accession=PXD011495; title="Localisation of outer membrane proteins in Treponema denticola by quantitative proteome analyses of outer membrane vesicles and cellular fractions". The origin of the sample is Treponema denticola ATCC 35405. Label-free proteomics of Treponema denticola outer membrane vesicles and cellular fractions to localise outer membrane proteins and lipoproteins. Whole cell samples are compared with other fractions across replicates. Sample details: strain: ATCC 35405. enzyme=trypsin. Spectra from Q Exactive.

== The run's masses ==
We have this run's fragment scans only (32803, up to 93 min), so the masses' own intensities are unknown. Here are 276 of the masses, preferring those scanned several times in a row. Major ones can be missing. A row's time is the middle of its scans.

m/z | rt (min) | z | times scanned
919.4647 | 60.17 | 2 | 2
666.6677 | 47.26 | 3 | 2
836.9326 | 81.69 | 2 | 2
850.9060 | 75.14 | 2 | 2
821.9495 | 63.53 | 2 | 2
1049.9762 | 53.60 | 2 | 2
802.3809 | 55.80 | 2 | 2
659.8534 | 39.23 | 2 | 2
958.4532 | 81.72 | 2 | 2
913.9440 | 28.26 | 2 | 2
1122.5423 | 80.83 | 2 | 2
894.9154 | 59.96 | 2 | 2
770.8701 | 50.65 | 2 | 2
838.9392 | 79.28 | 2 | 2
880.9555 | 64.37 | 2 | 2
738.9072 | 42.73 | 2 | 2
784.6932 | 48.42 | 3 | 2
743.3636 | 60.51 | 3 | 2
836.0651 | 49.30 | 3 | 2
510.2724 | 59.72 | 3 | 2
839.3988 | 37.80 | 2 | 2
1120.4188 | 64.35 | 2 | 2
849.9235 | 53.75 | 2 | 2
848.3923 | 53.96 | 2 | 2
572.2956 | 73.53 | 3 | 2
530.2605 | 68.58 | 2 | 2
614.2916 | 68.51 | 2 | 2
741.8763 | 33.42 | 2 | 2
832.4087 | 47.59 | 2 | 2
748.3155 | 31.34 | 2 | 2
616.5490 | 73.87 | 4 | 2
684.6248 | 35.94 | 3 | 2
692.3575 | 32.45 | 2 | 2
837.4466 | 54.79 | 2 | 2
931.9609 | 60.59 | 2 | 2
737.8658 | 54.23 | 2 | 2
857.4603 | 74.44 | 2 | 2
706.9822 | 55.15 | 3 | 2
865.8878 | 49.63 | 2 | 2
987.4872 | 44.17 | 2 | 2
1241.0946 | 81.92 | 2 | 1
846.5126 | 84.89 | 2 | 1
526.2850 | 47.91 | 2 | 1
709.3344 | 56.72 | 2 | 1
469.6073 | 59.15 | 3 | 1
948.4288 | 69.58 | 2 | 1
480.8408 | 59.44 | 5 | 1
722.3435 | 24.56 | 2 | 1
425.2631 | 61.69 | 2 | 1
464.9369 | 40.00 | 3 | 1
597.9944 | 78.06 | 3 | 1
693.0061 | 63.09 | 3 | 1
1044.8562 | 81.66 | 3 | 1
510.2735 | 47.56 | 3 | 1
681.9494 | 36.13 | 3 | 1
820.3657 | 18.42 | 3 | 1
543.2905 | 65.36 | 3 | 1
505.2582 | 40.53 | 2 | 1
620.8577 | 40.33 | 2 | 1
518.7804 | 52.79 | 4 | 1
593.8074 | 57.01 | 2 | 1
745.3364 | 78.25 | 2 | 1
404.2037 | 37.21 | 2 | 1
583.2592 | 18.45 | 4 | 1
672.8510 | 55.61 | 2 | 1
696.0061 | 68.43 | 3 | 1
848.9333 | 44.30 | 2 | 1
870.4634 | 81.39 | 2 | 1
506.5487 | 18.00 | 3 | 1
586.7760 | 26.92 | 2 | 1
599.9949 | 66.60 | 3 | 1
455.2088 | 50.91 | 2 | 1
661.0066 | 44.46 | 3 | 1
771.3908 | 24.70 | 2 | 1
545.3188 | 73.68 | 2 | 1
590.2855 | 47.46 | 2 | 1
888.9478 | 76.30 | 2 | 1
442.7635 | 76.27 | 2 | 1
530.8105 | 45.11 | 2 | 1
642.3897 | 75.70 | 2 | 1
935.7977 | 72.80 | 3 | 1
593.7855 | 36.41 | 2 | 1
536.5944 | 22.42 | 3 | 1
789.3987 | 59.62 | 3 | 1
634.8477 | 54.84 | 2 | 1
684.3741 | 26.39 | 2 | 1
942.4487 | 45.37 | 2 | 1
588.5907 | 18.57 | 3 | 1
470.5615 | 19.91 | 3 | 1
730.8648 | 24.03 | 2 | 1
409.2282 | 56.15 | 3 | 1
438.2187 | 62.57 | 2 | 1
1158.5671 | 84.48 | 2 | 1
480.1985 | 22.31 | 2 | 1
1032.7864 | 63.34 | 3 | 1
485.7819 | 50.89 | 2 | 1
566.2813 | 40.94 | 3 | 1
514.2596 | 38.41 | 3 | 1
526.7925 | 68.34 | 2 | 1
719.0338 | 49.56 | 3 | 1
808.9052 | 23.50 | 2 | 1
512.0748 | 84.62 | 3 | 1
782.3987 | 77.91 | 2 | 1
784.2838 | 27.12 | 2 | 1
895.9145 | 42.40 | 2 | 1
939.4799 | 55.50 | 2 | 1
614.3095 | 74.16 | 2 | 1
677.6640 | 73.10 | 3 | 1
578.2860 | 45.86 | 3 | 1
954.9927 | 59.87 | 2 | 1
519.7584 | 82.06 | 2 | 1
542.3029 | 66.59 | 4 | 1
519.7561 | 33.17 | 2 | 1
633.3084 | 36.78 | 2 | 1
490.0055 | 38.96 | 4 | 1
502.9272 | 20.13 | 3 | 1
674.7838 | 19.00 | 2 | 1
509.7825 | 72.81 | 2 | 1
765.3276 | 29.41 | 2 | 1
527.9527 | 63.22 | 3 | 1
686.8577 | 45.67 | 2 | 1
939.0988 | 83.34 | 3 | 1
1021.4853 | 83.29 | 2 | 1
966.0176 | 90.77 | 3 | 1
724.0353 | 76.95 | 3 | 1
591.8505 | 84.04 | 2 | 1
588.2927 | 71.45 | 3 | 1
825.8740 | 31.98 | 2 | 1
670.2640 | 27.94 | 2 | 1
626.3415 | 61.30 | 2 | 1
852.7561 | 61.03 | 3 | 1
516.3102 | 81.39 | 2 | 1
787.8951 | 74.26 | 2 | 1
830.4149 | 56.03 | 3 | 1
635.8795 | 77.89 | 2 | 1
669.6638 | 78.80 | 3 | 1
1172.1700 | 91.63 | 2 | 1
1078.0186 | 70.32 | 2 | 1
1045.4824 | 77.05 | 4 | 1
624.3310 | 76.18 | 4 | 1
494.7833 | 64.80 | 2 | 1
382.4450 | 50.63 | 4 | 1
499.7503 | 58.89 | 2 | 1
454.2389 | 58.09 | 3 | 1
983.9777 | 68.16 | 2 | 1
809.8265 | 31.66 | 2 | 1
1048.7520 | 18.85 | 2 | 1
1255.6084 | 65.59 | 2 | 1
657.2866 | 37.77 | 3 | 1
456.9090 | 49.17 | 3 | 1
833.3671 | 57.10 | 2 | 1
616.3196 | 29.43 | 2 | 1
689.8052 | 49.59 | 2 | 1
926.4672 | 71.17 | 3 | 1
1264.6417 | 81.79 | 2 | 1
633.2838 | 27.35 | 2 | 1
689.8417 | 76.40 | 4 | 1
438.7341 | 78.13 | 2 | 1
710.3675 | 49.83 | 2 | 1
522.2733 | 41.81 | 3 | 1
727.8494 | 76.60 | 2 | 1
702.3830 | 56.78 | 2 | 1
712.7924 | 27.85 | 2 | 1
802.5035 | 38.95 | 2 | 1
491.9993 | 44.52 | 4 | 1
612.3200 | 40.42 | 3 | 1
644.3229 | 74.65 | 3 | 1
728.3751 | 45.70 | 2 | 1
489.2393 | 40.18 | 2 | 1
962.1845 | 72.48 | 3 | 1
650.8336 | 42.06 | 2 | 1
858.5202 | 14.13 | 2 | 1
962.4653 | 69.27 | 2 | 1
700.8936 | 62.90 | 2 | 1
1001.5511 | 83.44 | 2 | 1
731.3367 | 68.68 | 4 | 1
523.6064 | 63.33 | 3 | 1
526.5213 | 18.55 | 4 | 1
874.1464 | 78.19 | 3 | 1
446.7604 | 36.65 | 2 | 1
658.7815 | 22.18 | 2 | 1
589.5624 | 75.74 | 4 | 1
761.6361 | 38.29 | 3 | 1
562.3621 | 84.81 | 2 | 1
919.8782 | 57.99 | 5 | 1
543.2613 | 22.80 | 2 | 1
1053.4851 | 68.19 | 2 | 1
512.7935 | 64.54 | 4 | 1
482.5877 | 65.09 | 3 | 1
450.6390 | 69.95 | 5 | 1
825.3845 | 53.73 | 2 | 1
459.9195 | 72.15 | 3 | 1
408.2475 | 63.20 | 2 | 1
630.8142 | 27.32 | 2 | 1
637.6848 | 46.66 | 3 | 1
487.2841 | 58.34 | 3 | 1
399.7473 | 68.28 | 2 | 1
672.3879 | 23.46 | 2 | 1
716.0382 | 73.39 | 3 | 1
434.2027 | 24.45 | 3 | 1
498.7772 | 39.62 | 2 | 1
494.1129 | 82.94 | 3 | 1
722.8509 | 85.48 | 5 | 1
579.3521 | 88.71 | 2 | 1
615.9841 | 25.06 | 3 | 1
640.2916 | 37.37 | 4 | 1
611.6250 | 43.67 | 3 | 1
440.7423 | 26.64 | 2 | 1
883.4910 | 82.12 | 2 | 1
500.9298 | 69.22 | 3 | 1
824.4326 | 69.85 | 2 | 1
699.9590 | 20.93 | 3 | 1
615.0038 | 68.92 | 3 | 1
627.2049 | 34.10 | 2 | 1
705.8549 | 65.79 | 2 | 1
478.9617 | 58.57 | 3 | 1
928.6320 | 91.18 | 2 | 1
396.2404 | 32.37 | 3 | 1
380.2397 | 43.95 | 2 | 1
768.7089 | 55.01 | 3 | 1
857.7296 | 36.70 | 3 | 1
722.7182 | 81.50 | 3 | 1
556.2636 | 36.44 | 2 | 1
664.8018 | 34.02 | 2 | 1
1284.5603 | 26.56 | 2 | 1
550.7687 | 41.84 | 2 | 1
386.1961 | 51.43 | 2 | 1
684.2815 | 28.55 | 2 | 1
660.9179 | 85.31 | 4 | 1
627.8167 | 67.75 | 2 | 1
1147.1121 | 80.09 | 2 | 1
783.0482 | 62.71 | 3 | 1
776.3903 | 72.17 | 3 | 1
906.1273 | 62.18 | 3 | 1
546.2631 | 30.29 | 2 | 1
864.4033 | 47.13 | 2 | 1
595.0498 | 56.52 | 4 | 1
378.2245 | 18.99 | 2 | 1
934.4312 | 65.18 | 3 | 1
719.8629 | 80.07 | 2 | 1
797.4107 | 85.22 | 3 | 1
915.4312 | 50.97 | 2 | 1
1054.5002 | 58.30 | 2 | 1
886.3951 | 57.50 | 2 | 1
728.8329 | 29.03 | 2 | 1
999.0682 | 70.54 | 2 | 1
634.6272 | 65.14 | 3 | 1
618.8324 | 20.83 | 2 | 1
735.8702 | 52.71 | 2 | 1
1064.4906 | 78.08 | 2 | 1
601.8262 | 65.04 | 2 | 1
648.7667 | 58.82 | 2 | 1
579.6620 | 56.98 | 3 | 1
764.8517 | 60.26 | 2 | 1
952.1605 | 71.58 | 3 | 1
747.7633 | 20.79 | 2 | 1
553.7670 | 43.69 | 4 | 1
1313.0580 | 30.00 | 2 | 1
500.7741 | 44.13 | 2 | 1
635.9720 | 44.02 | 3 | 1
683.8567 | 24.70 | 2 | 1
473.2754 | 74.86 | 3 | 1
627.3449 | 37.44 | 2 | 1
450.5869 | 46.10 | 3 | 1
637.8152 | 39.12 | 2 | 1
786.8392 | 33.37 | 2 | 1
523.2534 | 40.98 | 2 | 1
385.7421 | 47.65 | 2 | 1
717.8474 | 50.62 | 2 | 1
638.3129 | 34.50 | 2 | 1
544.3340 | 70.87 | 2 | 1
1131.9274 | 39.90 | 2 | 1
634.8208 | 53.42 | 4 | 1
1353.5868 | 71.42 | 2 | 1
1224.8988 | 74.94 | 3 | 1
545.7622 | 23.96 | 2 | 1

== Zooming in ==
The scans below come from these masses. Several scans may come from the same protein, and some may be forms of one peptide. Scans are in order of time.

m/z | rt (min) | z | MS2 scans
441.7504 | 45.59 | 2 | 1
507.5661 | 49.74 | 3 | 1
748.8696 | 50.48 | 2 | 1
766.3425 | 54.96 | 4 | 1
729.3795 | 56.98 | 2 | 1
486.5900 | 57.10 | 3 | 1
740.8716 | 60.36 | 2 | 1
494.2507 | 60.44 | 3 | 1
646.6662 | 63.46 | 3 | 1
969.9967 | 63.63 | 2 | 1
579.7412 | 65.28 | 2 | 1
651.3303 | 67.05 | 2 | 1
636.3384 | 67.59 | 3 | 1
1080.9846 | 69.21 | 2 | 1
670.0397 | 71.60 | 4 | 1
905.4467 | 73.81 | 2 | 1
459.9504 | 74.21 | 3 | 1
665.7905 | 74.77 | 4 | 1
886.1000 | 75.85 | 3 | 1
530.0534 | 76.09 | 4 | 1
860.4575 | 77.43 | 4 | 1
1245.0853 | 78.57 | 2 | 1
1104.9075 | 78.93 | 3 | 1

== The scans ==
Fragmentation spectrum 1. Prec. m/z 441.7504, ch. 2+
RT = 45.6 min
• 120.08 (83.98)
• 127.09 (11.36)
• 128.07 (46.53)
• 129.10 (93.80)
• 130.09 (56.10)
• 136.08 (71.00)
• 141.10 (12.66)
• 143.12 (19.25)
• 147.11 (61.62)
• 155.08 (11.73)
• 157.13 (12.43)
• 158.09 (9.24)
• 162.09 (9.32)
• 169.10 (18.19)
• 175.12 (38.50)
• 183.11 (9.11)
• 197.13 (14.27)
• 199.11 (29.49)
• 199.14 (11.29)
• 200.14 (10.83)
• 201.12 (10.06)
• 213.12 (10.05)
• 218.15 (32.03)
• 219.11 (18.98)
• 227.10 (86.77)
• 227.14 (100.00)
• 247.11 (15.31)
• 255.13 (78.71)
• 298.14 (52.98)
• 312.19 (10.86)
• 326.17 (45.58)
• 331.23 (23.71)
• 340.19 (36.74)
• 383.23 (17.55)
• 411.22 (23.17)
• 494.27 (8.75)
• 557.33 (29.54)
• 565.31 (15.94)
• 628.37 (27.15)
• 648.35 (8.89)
Annotated peaks: 147.11 y1, 218.15 y2, 331.23 y3, 557.33 y5, 628.37 y6, 255.13 b2, 326.17 b3, 129.10 y1-18, 130.09 y1-17, 200.14 y2-18, 201.12 y2-17, 227.14 a2, 298.14 internal EAP, 340.19 internal PEI, 411.22 internal APEI
Call: [+26.0157]-VEAPEIAK (confidence 0.90)
From: Oxidoreductase, NAD-binding (TDE_0408, Q73QN5)

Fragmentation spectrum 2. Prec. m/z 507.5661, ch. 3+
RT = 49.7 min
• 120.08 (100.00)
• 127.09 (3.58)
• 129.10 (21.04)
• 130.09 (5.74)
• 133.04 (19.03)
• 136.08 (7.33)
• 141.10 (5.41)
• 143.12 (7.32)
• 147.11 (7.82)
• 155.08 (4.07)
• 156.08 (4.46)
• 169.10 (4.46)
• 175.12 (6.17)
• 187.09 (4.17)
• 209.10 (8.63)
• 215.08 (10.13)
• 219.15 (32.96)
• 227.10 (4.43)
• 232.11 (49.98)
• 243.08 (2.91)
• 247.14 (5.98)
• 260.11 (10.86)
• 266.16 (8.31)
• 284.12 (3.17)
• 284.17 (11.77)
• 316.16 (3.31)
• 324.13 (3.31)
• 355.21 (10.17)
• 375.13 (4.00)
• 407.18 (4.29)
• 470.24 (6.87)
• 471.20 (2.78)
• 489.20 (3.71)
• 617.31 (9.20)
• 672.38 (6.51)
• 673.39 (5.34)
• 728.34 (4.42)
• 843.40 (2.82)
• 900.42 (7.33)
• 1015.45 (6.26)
Annotated peaks: 147.11 y1, 284.17 y2, 355.21 y3, 470.24 y4, 617.31 y5, 843.40 y7, 900.42 y8, 1015.45 y9, 247.14 b2, 407.18 b3, 129.10 y1-18, 130.09 y1-17, 266.16 y2-18, 728.34 y6-18, 219.15 a2, 127.09 internal GP-28, 155.08 internal GP, 209.10 internal AH, 232.11 internal VC[+57.0215]-28, 260.11 internal VC[+57.0215], 284.12 internal GPE, 324.13 internal DAH, 375.13 internal C[+57.0215]VD, 471.20 internal FDAH, 489.20 internal PEFD, 120.08 Imm-F, 133.04 Imm-C(cam)
Call: FVC[+57.0215]VDGPEFDAHK (confidence 0.99)
From: Oxidoreductase, NAD-binding (TDE_0408, Q73QN5)

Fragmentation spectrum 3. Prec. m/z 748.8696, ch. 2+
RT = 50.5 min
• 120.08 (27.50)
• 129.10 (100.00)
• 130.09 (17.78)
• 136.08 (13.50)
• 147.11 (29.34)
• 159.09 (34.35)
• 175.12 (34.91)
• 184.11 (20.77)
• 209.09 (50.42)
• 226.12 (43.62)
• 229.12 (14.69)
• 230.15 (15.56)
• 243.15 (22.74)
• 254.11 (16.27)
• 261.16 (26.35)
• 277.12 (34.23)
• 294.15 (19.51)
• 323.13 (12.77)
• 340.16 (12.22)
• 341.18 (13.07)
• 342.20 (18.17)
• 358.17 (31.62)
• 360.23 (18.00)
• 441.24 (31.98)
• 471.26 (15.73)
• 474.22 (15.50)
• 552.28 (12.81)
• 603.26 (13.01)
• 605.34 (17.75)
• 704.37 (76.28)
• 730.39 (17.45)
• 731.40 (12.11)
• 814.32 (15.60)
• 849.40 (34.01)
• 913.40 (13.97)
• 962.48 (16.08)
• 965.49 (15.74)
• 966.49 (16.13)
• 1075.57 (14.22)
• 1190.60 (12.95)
Annotated peaks: 147.11 y1, 294.15 y2, 814.32 y6, 913.40 y7, 243.15 b2, 358.17 b3, 471.26 b4, 342.20 b6(2+), 129.10 y1-18, 130.09 y1-17, 230.15 y2-64, 277.12 y2-17, 474.22 y4-64, 603.26 y5-64, 849.40 y7-64, 962.48 y8-64, 1075.57 y9-64, 1190.60 y10-64, 226.12 b2-17, 340.16 b3-18, 360.23 internal IVF, 120.08 Imm-F
Call: NKDLIVFEDEM[+15.9949]K (confidence 0.99)
From: Oxidoreductase, NAD-binding (TDE_0408, Q73QN5)

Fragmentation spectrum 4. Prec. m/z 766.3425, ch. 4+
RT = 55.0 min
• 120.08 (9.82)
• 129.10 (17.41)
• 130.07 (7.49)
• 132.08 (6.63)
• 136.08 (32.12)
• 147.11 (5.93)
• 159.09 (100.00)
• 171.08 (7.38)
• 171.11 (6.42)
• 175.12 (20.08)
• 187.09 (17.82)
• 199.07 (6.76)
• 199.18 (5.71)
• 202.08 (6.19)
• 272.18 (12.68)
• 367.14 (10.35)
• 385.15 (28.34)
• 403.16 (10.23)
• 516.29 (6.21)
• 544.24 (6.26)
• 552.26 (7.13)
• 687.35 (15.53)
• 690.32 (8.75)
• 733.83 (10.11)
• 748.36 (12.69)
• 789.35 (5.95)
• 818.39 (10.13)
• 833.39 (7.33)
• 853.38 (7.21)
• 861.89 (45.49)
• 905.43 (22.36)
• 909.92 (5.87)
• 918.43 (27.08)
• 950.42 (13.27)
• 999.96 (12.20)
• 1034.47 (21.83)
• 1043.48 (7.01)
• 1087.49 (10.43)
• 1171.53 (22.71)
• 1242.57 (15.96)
Annotated peaks: 175.12 y1, 516.29 y5, 687.35 y7, 818.39 y8, 905.43 y9, 1034.47 y10, 1171.53 y11, 1242.57 y12, 690.32 y13(2+), 733.83 y14(2+), 833.39 y16(2+), 861.89 y17(2+), 918.43 y18(2+), 999.96 y19(2+), 1043.48 y20(2+), 403.16 b3, 789.35 y15-17(2+), 853.38 y17-17(2+), 909.92 y18-17(2+), 199.07 b2-18, 385.15 b3-18, 171.11 internal IG, 202.08 internal SN, 136.08 Imm-Y, 159.09 Imm-W
Call: ESWIGDSSNSYLGAQSHAHESMGNGGNLR isolated at M+1 (confidence 0.98)
From: ParB/Sulfiredoxin domain-containing protein (TDE_1418, Q73MT9)

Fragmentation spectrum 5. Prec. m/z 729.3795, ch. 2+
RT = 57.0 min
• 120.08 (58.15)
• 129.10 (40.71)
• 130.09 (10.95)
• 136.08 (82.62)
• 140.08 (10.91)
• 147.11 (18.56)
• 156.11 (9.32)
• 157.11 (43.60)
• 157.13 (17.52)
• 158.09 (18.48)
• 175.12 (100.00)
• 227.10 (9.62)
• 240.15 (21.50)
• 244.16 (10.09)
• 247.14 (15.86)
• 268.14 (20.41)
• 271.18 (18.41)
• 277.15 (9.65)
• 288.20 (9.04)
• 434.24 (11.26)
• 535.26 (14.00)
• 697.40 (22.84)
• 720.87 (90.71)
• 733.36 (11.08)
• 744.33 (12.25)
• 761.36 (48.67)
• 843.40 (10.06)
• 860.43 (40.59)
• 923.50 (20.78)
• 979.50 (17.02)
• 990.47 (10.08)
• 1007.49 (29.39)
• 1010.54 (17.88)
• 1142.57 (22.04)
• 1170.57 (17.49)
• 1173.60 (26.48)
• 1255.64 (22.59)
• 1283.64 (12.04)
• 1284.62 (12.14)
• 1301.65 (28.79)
Annotated peaks: 175.12 y1, 288.20 y2, 697.40 y5, 923.50 y7, 1010.54 y8, 1173.60 y9, 1301.65 y10, 535.26 b4, 761.36 b6, 860.43 b7, 1007.49 b8, 1170.57 b9, 1283.64 b10, 157.11 y1-18, 158.09 y1-17, 271.18 y2-17, 434.24 y3-17, 1284.62 y10-17, 268.14 b2-17, 744.33 b6-17, 843.40 b7-17, 990.47 b8-17, 733.36 a6, 979.50 a8, 1142.57 a9, 720.87 p-17(2+), 227.10 internal PE, 247.14 internal VF, 277.15 internal YL, 120.08 Imm-F, 136.08 Imm-Y
Call: RQYSPEVFYLR (confidence 0.99)
From: Oxidoreductase, NAD-binding (TDE_0408, Q73QN5)

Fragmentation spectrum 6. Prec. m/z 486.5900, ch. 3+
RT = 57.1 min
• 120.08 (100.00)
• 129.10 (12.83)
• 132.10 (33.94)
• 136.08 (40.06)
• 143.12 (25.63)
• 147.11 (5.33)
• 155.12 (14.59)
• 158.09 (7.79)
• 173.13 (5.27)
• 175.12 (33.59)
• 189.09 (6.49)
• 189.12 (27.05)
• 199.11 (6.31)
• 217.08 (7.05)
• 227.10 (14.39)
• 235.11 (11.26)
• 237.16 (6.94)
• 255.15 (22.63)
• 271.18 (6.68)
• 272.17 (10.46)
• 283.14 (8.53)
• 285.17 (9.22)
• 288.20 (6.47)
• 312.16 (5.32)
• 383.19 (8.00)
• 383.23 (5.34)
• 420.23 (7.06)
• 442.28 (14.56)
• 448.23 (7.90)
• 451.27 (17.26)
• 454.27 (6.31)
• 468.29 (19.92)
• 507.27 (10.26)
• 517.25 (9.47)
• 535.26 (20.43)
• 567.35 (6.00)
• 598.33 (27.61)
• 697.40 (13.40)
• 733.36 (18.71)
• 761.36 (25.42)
The same neutral mass as scan 5, at another charge and at about the same time. Recurring here: scan 5's b4, b6, y1, y2 and y5.
Annotated peaks: 175.12 y1, 288.20 y2, 451.27 y3, 598.33 y4, 697.40 y5, 285.17 b2, 448.23 b3, 535.26 b4, 761.36 b6, 158.09 y1-17, 271.18 y2-17, 517.25 b4-18, 420.23 a3, 507.27 a4, 733.36 a6, 199.11 internal PE-28, 227.10 internal PE, 120.08 Imm-F, 136.08 Imm-Y
Call: RQYSPEVFYLR (confidence 0.99)
From: Oxidoreductase, NAD-binding (TDE_0408, Q73QN5)

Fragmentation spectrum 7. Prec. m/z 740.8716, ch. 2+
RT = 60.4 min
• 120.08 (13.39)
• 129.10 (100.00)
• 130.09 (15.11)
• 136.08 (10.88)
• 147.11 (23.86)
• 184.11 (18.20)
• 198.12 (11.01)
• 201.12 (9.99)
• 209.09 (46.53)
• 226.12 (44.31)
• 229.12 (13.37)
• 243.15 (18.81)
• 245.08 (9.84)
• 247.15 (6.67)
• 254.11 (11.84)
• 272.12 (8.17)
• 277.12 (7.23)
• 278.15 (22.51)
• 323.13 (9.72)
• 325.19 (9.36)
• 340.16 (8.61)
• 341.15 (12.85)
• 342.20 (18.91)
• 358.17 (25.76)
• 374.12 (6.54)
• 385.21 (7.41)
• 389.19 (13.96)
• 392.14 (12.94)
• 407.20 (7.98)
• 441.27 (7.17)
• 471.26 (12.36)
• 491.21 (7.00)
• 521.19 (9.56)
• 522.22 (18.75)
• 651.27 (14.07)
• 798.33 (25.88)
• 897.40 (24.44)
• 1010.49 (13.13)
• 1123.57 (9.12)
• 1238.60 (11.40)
Compared with scan 3, the neutral mass is about 16.00 Da lighter. Recurring here: scan 3's b2, b3, b4 and y1. Shifted by that mass: that scan's y2 to 278.15, y6 to 798.33, y7 to 897.40.
Annotated peaks: 147.11 y1, 278.15 y2, 407.20 y3, 522.22 y4, 651.27 y5, 798.33 y6, 897.40 y7, 1010.49 y8, 1123.57 y9, 1238.60 y10, 243.15 b2, 358.17 b3, 471.26 b4, 129.10 y1-18, 130.09 y1-17, 389.19 y3-18, 226.12 b2-17, 340.16 b3-18, 341.15 b3-17, 201.12 internal DL-28, 229.12 internal DL, 245.08 internal ED, 247.15 internal VF, 277.12 internal FE, 342.20 internal DLI, 374.12 internal EDE, 392.14 internal FED, 441.27 internal DLIV, 491.21 internal VFED, 521.19 internal FEDE, 120.08 Imm-F
Call: NKDLIVFEDEMK (confidence 0.99)
From: Oxidoreductase, NAD-binding (TDE_0408, Q73QN5)

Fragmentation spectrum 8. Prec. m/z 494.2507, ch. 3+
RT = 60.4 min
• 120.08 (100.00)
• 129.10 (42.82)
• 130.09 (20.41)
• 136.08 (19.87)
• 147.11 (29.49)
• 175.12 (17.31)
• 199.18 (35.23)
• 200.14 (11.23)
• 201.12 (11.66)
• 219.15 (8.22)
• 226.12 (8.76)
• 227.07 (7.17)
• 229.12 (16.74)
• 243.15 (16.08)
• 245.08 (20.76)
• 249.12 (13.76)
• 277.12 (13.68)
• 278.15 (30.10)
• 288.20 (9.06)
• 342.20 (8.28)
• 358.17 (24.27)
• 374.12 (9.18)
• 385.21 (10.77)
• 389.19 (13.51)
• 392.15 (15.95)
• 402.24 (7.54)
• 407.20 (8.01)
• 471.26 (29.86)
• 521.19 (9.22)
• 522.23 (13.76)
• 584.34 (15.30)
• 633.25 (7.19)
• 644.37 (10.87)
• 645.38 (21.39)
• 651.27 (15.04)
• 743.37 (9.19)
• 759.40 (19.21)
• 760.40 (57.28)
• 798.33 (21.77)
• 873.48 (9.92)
The same neutral mass as scan 7, at another charge and at about the same time. Recurring here: scan 7's b3, b4, y1, y2, y3, y4, y5 and y6.
Annotated peaks: 147.11 y1, 278.15 y2, 407.20 y3, 522.23 y4, 651.27 y5, 798.33 y6, 243.15 b2, 358.17 b3, 471.26 b4, 584.34 b5, 129.10 y1-18, 130.09 y1-17, 389.19 y3-18, 633.25 y5-18, 226.12 b2-17, 201.12 internal DL-28, 227.07 internal ED-18, 229.12 internal DL, 245.08 internal ED, 249.12 internal FE-28, 277.12 internal FE, 342.20 internal DLI, 374.12 internal EDE, 392.15 internal FED, 521.19 internal FEDE, 120.08 Imm-F
Call: NKDLIVFEDEMK (confidence 0.99)
From: Oxidoreductase, NAD-binding (TDE_0408, Q73QN5)

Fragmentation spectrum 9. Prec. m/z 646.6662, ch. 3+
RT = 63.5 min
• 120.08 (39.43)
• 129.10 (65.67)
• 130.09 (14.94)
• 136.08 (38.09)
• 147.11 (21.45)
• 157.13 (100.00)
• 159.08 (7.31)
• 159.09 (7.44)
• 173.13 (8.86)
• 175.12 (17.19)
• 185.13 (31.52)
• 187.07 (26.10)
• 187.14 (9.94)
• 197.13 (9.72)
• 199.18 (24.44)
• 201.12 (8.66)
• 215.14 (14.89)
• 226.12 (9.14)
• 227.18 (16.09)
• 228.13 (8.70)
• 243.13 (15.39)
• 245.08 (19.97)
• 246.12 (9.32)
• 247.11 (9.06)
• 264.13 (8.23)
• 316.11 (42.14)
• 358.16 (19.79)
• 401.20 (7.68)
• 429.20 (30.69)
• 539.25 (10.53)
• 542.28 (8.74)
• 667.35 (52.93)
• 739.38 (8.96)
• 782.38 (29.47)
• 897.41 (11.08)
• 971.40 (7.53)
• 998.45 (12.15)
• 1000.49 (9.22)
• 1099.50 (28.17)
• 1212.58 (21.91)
Annotated peaks: 147.11 y1, 667.35 y6, 782.38 y7, 897.41 y8, 998.45 y9, 1099.50 y10, 1212.58 y11, 185.13 b2, 129.10 y1-18, 130.09 y1-17, 157.13 a2, 159.08 internal AD-28, 187.07 internal AD, 187.14 internal IT-28, 197.13 internal IT-18, 199.18 internal LI-28, 215.14 internal IT, 227.18 internal LI, 243.13 internal EL, 245.08 internal DE, 316.11 internal ADE, 358.16 internal DEL, 429.20 internal IADE, 136.08 Imm-Y
Call: AIADELIITTDDGSYGRK (confidence 0.90)
From: Oxidoreductase, NAD-binding (TDE_0408, Q73QN5)

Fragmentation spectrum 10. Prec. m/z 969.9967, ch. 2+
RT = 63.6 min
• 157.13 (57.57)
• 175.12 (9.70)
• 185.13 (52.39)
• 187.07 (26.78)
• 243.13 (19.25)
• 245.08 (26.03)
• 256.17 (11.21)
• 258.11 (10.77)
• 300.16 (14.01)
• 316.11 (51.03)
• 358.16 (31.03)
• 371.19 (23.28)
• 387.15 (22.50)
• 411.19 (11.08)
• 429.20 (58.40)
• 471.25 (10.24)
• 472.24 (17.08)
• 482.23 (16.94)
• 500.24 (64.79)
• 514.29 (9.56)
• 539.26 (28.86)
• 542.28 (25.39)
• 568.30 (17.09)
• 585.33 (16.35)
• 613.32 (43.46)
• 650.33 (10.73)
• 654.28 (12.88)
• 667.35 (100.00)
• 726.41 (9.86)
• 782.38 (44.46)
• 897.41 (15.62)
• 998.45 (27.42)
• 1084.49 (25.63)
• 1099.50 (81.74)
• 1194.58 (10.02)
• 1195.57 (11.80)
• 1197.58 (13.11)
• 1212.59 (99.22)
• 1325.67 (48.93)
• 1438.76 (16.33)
Annotated peaks: 667.35 y6, 782.38 y7, 897.41 y8, 998.45 y9, 1099.50 y10, 1212.59 y11, 1325.67 y12, 1438.76 y13, 185.13 b2, 256.17 b3, 371.19 b4, 500.24 b5, 613.32 b6, 726.41 b7, 650.33 y6-17, 1194.58 y11-18, 1195.57 y11-17, 482.23 b5-18, 157.13 a2, 472.24 a5, 585.33 a6, 187.07 internal AD, 243.13 internal EL, 245.08 internal DE, 300.16 internal IAD, 316.11 internal ADE, 358.16 internal DEL, 429.20 internal IADE, 471.25 internal DELI
Call: AIADELIITTDDGSYGRK isolated at M+1 (confidence 0.99)
From: Oxidoreductase, NAD-binding (TDE_0408, Q73QN5)

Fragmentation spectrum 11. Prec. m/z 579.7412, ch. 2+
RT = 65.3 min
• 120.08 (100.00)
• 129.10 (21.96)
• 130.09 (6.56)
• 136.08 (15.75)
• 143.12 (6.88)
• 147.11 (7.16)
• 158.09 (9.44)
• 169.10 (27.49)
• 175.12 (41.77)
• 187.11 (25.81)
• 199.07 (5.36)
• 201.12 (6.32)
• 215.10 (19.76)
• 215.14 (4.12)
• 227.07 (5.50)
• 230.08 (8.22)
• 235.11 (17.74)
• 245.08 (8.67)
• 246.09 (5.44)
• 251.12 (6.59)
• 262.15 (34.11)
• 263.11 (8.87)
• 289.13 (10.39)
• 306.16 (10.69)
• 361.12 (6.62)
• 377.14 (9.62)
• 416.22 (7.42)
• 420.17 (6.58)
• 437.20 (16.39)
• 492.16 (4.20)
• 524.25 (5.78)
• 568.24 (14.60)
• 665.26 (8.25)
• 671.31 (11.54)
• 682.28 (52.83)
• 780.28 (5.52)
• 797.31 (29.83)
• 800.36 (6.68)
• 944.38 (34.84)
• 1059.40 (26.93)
Annotated peaks: 175.12 y1, 306.16 y2, 437.20 y3, 568.24 y4, 682.28 y5, 797.31 y6, 944.38 y7, 1059.40 y8, 215.10 b2, 158.09 y1-17, 289.13 y2-17, 420.17 y3-17, 665.26 y5-17, 780.28 y6-17, 187.11 a2, 230.08 internal DN, 246.09 internal NM, 361.12 internal DNM, 120.08 Imm-F
Call: VDFDNMMMR (confidence 0.99)
From: Oxidoreductase, NAD-binding (TDE_0408, Q73QN5)

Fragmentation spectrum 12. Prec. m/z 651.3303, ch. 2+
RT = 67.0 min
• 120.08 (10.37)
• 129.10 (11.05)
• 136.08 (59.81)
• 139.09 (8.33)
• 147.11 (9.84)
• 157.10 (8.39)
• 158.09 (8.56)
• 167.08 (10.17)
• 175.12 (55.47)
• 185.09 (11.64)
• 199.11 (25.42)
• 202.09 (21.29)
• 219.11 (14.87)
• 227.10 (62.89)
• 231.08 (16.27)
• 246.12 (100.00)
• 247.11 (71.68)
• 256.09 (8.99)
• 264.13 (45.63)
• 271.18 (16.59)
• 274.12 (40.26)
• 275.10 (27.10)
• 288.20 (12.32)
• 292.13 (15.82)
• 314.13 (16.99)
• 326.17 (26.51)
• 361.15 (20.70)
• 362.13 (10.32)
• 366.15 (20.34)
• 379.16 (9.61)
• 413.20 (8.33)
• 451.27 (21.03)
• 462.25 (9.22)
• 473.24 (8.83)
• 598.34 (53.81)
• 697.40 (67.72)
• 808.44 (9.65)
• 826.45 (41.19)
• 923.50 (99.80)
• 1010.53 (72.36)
Compared with scan 5, the neutral mass is about 156.10 Da lighter. The peaks in common include that scan's y1, y2, y5, y7 and y8. Shifted by that mass: scan 5's b4 to 379.16 (b3 here).
Annotated peaks: 175.12 y1, 288.20 y2, 451.27 y3, 598.34 y4, 697.40 y5, 826.45 y6, 923.50 y7, 462.25 y7(2+), 1010.53 y8, 292.13 b2, 379.16 b3, 158.09 y1-17, 271.18 y2-17, 808.44 y6-18, 274.12 b2-18, 275.10 b2-17, 361.15 b3-18, 362.13 b3-17, 264.13 a2, 157.10 internal SP-28, 167.08 internal SP-18, 185.09 internal SP, 199.11 internal PE-28, 227.10 internal PE, 314.13 internal SPE, 326.17 internal PEV, 413.20 internal SPEV, 473.24 internal PEVF, 120.08 Imm-F, 136.08 Imm-Y
Call: QYSPEVFYLR (confidence 0.99)
From: Oxidoreductase, NAD-binding (TDE_0408, Q73QN5)

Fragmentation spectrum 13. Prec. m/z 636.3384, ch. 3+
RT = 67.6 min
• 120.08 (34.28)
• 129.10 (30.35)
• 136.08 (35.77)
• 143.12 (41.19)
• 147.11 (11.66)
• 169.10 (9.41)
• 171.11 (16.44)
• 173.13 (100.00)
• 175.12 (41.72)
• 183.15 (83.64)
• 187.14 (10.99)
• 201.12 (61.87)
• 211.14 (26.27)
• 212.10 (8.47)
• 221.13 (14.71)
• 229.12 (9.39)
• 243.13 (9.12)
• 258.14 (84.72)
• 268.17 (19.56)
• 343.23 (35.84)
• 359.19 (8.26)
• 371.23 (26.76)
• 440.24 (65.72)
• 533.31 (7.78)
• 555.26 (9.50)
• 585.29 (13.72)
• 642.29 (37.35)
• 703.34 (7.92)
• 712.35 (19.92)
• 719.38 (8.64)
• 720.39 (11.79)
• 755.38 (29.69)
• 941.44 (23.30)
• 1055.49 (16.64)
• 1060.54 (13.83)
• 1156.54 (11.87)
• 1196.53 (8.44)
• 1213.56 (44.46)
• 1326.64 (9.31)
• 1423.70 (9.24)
Annotated peaks: 175.12 y1, 440.24 y4, 555.26 y5, 642.29 y6, 755.38 y7, 941.44 y9, 1055.49 y10, 1156.54 y11, 1213.56 y12, 1326.64 y13, 1423.70 y14, 712.35 y14(2+), 201.12 b2, 258.14 b3, 371.23 b4, 1196.53 y12-17, 703.34 y14-18(2+), 173.13 a2, 343.23 a4, 143.12 internal LG-28, 171.11 internal LG, 183.15 internal IP-28, 211.14 internal IP, 243.13 internal EI, 268.17 internal PIG
Call: SLGIIPIGTNGEISDGAHR (confidence 0.99)
From: ParB/Sulfiredoxin domain-containing protein (TDE_1418, Q73MT9)

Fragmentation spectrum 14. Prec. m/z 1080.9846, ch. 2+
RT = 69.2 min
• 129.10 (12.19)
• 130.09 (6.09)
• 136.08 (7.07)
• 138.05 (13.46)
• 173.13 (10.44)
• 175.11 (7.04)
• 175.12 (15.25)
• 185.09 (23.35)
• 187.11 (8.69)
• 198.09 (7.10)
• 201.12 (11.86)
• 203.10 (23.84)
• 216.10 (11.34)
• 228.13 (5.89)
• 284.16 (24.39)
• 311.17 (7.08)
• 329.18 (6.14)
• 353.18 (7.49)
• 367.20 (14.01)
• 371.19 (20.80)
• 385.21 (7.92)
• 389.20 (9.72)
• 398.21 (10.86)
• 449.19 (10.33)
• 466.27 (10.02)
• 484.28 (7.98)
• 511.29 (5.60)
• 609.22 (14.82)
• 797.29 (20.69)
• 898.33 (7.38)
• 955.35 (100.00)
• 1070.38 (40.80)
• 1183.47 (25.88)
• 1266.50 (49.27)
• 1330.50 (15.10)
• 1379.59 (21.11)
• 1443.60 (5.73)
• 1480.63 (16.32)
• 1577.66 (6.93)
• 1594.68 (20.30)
Annotated peaks: 175.12 y1, 449.19 y4, 609.22 y5, 797.29 y7, 898.33 y8, 955.35 y9, 1070.38 y10, 1183.47 y11, 1330.50 y12, 203.10 b2, 389.20 b4, 1266.50 y12-64, 1379.59 y13-64, 1480.63 y14-64, 1594.68 y15-64, 185.09 b2-18, 284.16 b3-18, 371.19 b4-18, 484.28 b5-18, 175.11 a2, 173.13 internal TV-28, 187.11 internal VS, 198.09 internal NT-18, 201.12 internal TV, 216.10 internal NT, 228.13 internal LN, 311.17 internal LNT-18, 329.18 internal LNT
Call: TTVSLNTIM[+15.9949]IDGTGMC[+57.0215]GGC[+57.0215]R isolated at M+1 (confidence 0.99)
From: Oxidoreductase, NAD-binding (TDE_0408, Q73QN5)

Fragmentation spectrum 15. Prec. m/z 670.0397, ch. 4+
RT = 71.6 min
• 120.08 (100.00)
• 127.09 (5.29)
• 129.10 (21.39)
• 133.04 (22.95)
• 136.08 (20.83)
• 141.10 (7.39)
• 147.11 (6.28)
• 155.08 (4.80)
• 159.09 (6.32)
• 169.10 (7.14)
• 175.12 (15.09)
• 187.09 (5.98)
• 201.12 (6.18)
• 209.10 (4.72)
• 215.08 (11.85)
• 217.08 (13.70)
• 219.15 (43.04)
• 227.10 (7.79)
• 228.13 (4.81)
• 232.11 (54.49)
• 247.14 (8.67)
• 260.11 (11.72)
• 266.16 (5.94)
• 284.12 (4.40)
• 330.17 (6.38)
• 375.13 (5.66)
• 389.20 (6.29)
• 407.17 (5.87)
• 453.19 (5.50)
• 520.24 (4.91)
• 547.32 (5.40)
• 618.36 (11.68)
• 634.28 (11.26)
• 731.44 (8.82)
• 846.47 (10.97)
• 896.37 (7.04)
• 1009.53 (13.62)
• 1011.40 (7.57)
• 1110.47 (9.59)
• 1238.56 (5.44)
Annotated peaks: nothing assigned
Call: none found

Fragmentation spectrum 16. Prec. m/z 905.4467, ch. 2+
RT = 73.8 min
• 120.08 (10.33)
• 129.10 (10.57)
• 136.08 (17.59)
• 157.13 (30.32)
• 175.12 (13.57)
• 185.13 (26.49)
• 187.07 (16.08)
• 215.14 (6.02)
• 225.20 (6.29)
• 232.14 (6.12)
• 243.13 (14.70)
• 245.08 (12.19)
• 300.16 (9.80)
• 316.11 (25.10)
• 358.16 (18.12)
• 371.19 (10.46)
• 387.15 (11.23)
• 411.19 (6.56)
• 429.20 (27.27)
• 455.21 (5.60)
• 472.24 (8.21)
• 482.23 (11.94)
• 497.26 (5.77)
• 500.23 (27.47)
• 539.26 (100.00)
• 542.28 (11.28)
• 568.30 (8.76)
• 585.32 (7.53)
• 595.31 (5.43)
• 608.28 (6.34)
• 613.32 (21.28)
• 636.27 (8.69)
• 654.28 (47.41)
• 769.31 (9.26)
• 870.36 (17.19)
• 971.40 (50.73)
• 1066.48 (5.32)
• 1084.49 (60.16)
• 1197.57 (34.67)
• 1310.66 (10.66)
Relative to scan 9, this peptide measures about 128.10 Da lighter. Recurring here: that scan's b2. Moved by the same mass: that scan's y6 to 539.26 (y5 here), y7 to 654.28 (y6 here), y8 to 769.31 (y7 here), y9 to 870.36 (y8 here), y10 to 971.40 (y9 here).
Annotated peaks: 175.12 y1, 232.14 y2, 539.26 y5, 654.28 y6, 769.31 y7, 870.36 y8, 971.40 y9, 1084.49 y10, 1197.57 y11, 1310.66 y12, 185.13 b2, 371.19 b4, 500.23 b5, 613.32 b6, 636.27 y6-18, 1066.48 y10-18, 595.31 b6-18, 157.13 a2, 472.24 a5, 585.32 a6, 187.07 internal AD, 215.14 internal IT, 243.13 internal EL, 245.08 internal DE, 300.16 internal IAD, 316.11 internal ADE, 358.16 internal DEL, 429.20 internal IADE, 136.08 Imm-Y
Call: AIADELIITTDDGSYGR (confidence 0.99)
From: Oxidoreductase, NAD-binding (TDE_0408, Q73QN5)

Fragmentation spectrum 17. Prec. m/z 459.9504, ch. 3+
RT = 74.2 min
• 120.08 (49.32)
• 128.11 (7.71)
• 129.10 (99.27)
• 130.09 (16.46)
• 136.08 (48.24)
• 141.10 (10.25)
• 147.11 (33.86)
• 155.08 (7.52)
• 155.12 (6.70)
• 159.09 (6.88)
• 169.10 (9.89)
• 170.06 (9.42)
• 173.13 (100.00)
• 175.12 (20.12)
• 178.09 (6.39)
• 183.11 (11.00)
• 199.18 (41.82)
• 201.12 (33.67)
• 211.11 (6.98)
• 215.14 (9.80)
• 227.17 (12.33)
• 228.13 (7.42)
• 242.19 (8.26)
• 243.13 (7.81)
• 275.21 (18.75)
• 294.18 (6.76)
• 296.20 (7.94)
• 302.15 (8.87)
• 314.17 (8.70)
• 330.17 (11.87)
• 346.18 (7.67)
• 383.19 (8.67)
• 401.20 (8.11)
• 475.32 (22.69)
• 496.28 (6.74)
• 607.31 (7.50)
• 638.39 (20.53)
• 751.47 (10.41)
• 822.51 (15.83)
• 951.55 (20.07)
Annotated peaks: 147.11 y1, 275.21 y2, 475.32 y4, 638.39 y5, 751.47 y6, 822.51 y7, 951.55 y8, 227.17 b2, 129.10 y1-18, 130.09 y1-17, 296.20 b3-18, 199.18 a2, 314.17 internal LEA, 330.17 internal SLE, 401.20 internal SLEA, 136.08 Imm-Y
Call: ILSLEALYSLKK (confidence 0.99)
From: ParB/Sulfiredoxin domain-containing protein (TDE_1418, Q73MT9)

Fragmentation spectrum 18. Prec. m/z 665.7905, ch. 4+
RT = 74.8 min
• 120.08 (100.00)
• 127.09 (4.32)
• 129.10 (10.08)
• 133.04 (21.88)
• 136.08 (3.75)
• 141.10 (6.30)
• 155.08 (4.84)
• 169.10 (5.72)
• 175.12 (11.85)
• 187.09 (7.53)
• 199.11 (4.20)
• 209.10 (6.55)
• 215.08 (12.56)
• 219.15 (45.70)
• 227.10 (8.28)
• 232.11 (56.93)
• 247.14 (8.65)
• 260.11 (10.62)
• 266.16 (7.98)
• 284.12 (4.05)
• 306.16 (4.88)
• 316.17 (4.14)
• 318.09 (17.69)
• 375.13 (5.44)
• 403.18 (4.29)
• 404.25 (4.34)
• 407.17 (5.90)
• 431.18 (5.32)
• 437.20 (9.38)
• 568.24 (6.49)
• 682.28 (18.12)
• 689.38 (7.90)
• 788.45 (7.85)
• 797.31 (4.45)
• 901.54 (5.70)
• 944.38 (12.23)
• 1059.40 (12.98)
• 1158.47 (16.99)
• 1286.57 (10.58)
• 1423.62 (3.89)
Compared with scan 2, this peptide measures about 1139.46 Da heavier. Recurring here: that scan's b2 and b3. Shifted by that mass: that scan's y1 to 1286.57 (y10 here), y2 to 1423.62 (y11 here).
Annotated peaks: 175.12 y1, 306.16 y2, 437.20 y3, 568.24 y4, 682.28 y5, 797.31 y6, 944.38 y7, 1059.40 y8, 1158.47 y9, 1286.57 y10, 1423.62 y11, 247.14 b2, 407.17 b3, 219.15 a2, 127.09 internal GP-28, 155.08 internal GP, 199.11 internal PE-28, 209.10 internal AH, 227.10 internal PE, 232.11 internal VC[+57.0215]-28, 260.11 internal VC[+57.0215], 266.16 internal HK, 284.12 internal GPE, 375.13 internal C[+57.0215]VD, 120.08 Imm-F, 133.04 Imm-C(cam)
Call: FVC[+57.0215]VDGPEFDAHKVDFDNMMMR (confidence 0.99)
From: Oxidoreductase, NAD-binding (TDE_0408, Q73QN5)

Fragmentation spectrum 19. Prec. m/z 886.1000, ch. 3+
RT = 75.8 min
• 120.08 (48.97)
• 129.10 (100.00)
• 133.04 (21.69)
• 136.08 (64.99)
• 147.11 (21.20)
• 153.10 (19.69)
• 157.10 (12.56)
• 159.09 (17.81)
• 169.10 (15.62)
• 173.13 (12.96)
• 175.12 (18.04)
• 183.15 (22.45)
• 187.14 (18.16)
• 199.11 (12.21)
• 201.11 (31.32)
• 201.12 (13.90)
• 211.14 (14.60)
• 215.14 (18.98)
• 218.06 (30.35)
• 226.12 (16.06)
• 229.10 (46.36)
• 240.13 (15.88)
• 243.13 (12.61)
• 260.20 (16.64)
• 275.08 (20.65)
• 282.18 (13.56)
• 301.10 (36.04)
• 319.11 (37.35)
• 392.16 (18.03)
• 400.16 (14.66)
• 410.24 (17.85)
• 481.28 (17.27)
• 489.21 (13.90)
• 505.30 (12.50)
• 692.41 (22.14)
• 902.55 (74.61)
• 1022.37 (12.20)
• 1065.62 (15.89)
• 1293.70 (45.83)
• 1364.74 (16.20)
Annotated peaks: 147.11 y1, 692.41 y6, 902.55 y8, 1293.70 y11, 1364.74 y12, 218.06 b2, 319.11 b3, 489.21 b5, 129.10 y1-18, 301.10 b3-18, 400.16 b4-18, 133.04 a1, 157.10 internal GV, 169.10 internal AP, 173.13 internal TV-28, 183.15 internal PI-28, 201.11 internal PM-28, 201.12 internal TV, 211.14 internal PI, 229.10 internal PM, 275.08 internal C[+57.0215]GG, 282.18 internal PIA, 392.16 internal PMY, 410.24 internal PIAQ, 481.28 internal PIAQA, 120.08 Imm-F, 136.08 Imm-Y
Call: C[+57.0215]GTVAC[+57.0215]VC[+57.0215]GGIGVAPMYPIAQAFKK isolated at M+1 (confidence 0.90)
From: Oxidoreductase, NAD-binding (TDE_0408, Q73QN5)

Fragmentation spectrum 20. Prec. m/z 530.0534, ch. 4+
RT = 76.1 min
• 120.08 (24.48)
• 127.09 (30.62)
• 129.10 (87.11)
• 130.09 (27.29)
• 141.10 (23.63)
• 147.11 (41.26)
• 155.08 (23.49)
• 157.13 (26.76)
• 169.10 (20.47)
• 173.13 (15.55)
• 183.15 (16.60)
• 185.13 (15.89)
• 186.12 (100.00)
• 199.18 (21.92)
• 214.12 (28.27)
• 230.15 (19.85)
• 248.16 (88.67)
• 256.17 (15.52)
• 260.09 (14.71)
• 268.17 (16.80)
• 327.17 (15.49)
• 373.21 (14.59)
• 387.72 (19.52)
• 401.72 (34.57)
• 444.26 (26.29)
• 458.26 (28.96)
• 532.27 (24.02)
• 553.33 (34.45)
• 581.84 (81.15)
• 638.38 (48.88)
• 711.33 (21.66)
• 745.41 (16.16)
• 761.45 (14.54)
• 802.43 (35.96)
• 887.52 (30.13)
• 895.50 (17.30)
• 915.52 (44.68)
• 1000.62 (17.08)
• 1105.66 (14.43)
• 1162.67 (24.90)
Annotated peaks: 147.11 y1, 248.16 y2, 895.50 y8, 1105.66 y10, 553.33 y10(2+), 1162.67 y11, 581.84 y11(2+), 638.38 y12(2+), 214.12 b2, 129.10 y1-18, 130.09 y1-17, 230.15 y2-18, 711.33 b8-17, 186.12 a2, 127.09 internal GP-28, 155.08 internal GP, 157.13 internal IA-28, 185.13 internal IA, 256.17 internal IAA, 260.09 internal GDS, 268.17 internal LGP
Call: NVGDSIAAILGPLGRPSHITK isolated at M+1 (confidence 0.90)
From: Oxidoreductase, NAD-binding (TDE_0408, Q73QN5)

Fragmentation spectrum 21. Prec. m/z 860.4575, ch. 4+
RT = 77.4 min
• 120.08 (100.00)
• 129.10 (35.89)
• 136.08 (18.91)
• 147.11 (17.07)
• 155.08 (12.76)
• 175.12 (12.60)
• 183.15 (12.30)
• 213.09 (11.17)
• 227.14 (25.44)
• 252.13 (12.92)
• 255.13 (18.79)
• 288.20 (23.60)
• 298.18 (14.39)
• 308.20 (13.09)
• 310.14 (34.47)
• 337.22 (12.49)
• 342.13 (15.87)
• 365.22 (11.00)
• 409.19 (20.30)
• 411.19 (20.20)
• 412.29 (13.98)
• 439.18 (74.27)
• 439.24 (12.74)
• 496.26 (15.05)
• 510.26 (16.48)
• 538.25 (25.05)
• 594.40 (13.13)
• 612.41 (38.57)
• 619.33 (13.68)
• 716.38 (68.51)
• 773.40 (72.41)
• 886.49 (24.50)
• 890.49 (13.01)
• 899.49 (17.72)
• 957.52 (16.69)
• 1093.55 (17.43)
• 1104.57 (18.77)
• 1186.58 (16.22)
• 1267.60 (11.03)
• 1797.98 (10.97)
Annotated peaks: 147.11 y1, 409.19 y3, 619.33 y5, 716.38 y6, 773.40 y7, 886.49 y8, 957.52 y9, 412.29 b4, 612.41 b6, 1797.98 b16, 899.49 b16(2+), 129.10 y1-18, 594.40 b6-18, 890.49 b16-18(2+), 155.08 internal GP, 213.09 internal PD, 252.13 internal GPP, 298.18 internal TVP, 308.20 internal PPI, 310.14 internal PPD, 342.13 internal PDE, 365.22 internal IGPP, 411.19 internal TPPD, 439.18 internal PPDE, 439.24 internal PPIM, 538.25 internal PPDEV, 120.08 Imm-F
Call: KALVTVPLKELC[+57.0215]ESQTPPDEVFAIGPPIMMK (confidence 0.90)
From: Oxidoreductase, NAD-binding (TDE_0408, Q73QN5)

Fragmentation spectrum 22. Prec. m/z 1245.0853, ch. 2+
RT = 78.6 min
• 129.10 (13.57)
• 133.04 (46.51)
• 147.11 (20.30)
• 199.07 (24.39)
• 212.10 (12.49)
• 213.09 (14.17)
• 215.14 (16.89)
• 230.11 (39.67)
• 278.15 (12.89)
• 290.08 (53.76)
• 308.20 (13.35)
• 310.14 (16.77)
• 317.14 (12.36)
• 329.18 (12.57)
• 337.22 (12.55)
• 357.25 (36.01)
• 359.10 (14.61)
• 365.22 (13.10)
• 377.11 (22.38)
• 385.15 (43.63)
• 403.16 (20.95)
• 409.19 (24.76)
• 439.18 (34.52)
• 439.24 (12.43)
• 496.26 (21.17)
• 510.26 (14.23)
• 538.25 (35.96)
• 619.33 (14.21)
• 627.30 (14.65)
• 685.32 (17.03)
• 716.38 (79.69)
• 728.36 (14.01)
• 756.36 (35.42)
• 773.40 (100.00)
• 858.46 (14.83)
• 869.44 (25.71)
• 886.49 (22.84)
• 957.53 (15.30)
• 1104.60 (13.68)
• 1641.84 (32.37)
Relative to scan 21, this peptide measures about 949.64 Da lighter. Shared peaks include that scan's y1, y3, y5, y6, y7, y8 and y9.
Annotated peaks: 147.11 y1, 278.15 y2, 409.19 y3, 619.33 y5, 716.38 y6, 773.40 y7, 886.49 y8, 957.53 y9, 1104.60 y10, 1641.84 y15, 403.16 b3, 129.10 y1-18, 385.15 b3-18, 215.14 a2, 212.10 internal QT-18, 213.09 internal PD, 230.11 internal QT, 290.08 internal C[+57.0215]E, 308.20 internal PPI, 310.14 internal PPD, 317.14 internal SQT, 359.10 internal C[+57.0215]ES-18, 365.22 internal IGPP, 377.11 internal C[+57.0215]ES, 439.18 internal PPDE, 439.24 internal PPIM, 538.25 internal PPDEV, 685.32 internal PPDEVF, 133.04 Imm-C(cam)
Call: ELC[+57.0215]ESQTPPDEVFAIGPPIMMK (confidence 0.90)
From: Oxidoreductase, NAD-binding (TDE_0408, Q73QN5)

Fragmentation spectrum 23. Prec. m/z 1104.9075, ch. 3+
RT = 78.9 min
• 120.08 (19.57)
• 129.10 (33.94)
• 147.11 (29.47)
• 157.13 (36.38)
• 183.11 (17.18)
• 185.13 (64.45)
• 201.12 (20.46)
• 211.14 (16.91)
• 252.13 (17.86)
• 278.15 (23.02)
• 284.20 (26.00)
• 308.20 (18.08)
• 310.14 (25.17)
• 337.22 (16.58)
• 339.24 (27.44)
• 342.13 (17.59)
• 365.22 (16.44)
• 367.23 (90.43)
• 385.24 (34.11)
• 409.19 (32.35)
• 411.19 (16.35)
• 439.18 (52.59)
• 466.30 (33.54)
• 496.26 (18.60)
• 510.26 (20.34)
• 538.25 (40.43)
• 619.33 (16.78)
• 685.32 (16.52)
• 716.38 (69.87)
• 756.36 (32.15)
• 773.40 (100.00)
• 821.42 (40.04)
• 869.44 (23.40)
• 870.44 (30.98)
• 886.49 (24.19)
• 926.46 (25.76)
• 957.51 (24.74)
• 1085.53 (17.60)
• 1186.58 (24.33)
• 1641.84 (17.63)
Annotated peaks: 147.11 y1, 278.15 y2, 409.19 y3, 619.33 y5, 716.38 y6, 773.40 y7, 886.49 y8, 1641.84 y15, 821.42 y15(2+), 185.13 b2, 284.20 b3, 385.24 b4, 129.10 y1-18, 367.23 b4-18, 466.30 b5-18, 157.13 a2, 183.11 internal VT-18, 201.12 internal VT, 211.14 internal PL, 252.13 internal GPP, 308.20 internal PPI, 310.14 internal PPD, 339.24 internal PLK, 342.13 internal PDE, 365.22 internal IGPP, 411.19 internal TPPD, 439.18 internal PPDE, 538.25 internal PPDEV, 685.32 internal PPDEVF, 120.08 Imm-F
Call: ALVTVPLKELC[+57.0215]ESQTPPDEVFAIGPPIMMK isolated at M+2 (confidence 0.65); else ALVTVPLKELC[+57.0215]ESQ[+0.9840]TPPDEVFAIGPPIMMK isolated at M+1 (confidence 0.25)
The 1 Da shift has two readings: isotope or deamidation.
From: Oxidoreductase, NAD-binding (TDE_0408, Q73QN5)

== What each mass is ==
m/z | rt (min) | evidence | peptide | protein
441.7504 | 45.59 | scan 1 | [+26.0157]-VEAPEIAK | Oxidoreductase, NAD-binding (Q73QN5)
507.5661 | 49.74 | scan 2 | FVC[+57.0215]VDGPEFDAHK | Oxidoreductase, NAD-binding (Q73QN5)
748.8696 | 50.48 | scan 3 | NKDLIVFEDEM[+15.9949]K | Oxidoreductase, NAD-binding (Q73QN5)
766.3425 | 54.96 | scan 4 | ESWIGDSSNSYLGAQSHAHESMGNGGNLR isolated at M+1 | ParB/Sulfiredoxin domain-containing protein (Q73MT9)
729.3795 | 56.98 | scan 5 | RQYSPEVFYLR | Oxidoreductase, NAD-binding (Q73QN5)
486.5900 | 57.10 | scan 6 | RQYSPEVFYLR | Oxidoreductase, NAD-binding (Q73QN5)
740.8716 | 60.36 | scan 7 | NKDLIVFEDEMK | Oxidoreductase, NAD-binding (Q73QN5)
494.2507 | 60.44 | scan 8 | NKDLIVFEDEMK | Oxidoreductase, NAD-binding (Q73QN5)
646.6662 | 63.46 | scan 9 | AIADELIITTDDGSYGRK | Oxidoreductase, NAD-binding (Q73QN5)
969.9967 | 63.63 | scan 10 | AIADELIITTDDGSYGRK isolated at M+1 | Oxidoreductase, NAD-binding (Q73QN5)
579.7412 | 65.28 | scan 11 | VDFDNMMMR | Oxidoreductase, NAD-binding (Q73QN5)
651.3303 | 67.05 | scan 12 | QYSPEVFYLR | Oxidoreductase, NAD-binding (Q73QN5)
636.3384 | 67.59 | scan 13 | SLGIIPIGTNGEISDGAHR | ParB/Sulfiredoxin domain-containing protein (Q73MT9)
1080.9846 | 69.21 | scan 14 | TTVSLNTIM[+15.9949]IDGTGMC[+57.0215]GGC[+57.0215]R isolated at M+1 | Oxidoreductase, NAD-binding (Q73QN5)
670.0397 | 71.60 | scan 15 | no label | -
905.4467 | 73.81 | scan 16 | AIADELIITTDDGSYGR | Oxidoreductase, NAD-binding (Q73QN5)
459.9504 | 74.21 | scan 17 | ILSLEALYSLKK | ParB/Sulfiredoxin domain-containing protein (Q73MT9)
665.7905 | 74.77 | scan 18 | FVC[+57.0215]VDGPEFDAHKVDFDNMMMR | Oxidoreductase, NAD-binding (Q73QN5)
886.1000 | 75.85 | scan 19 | C[+57.0215]GTVAC[+57.0215]VC[+57.0215]GGIGVAPMYPIAQAFKK isolated at M+1 | Oxidoreductase, NAD-binding (Q73QN5)
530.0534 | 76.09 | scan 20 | NVGDSIAAILGPLGRPSHITK isolated at M+1 | Oxidoreductase, NAD-binding (Q73QN5)
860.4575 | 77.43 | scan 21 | KALVTVPLKELC[+57.0215]ESQTPPDEVFAIGPPIMMK | Oxidoreductase, NAD-binding (Q73QN5)
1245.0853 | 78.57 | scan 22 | ELC[+57.0215]ESQTPPDEVFAIGPPIMMK | Oxidoreductase, NAD-binding (Q73QN5)
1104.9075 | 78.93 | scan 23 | ALVTVPLKELC[+57.0215]ESQTPPDEVFAIGPPIMMK isolated at M+2 (uncertain) | Oxidoreductase, NAD-binding (Q73QN5)

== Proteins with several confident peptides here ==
- Scans 1, 2, 3, 5, 6, 7, 8, 9, 10, 11, 12, 14, 16, 18, 19, 20, 21, 22 and 23: 15 peptides of Oxidoreductase, NAD-binding (TDE_0408, Q73QN5). These scans cover residues 8-26, 78-123, 136-195, 208-227 and 236-257 of its 278 residues.
- Scans 4, 13 and 17: 3 peptides of ParB/Sulfiredoxin domain-containing protein (TDE_1418, Q73MT9). These scans cover residues 86-104, 210-238 and 394-405 of its 460 residues.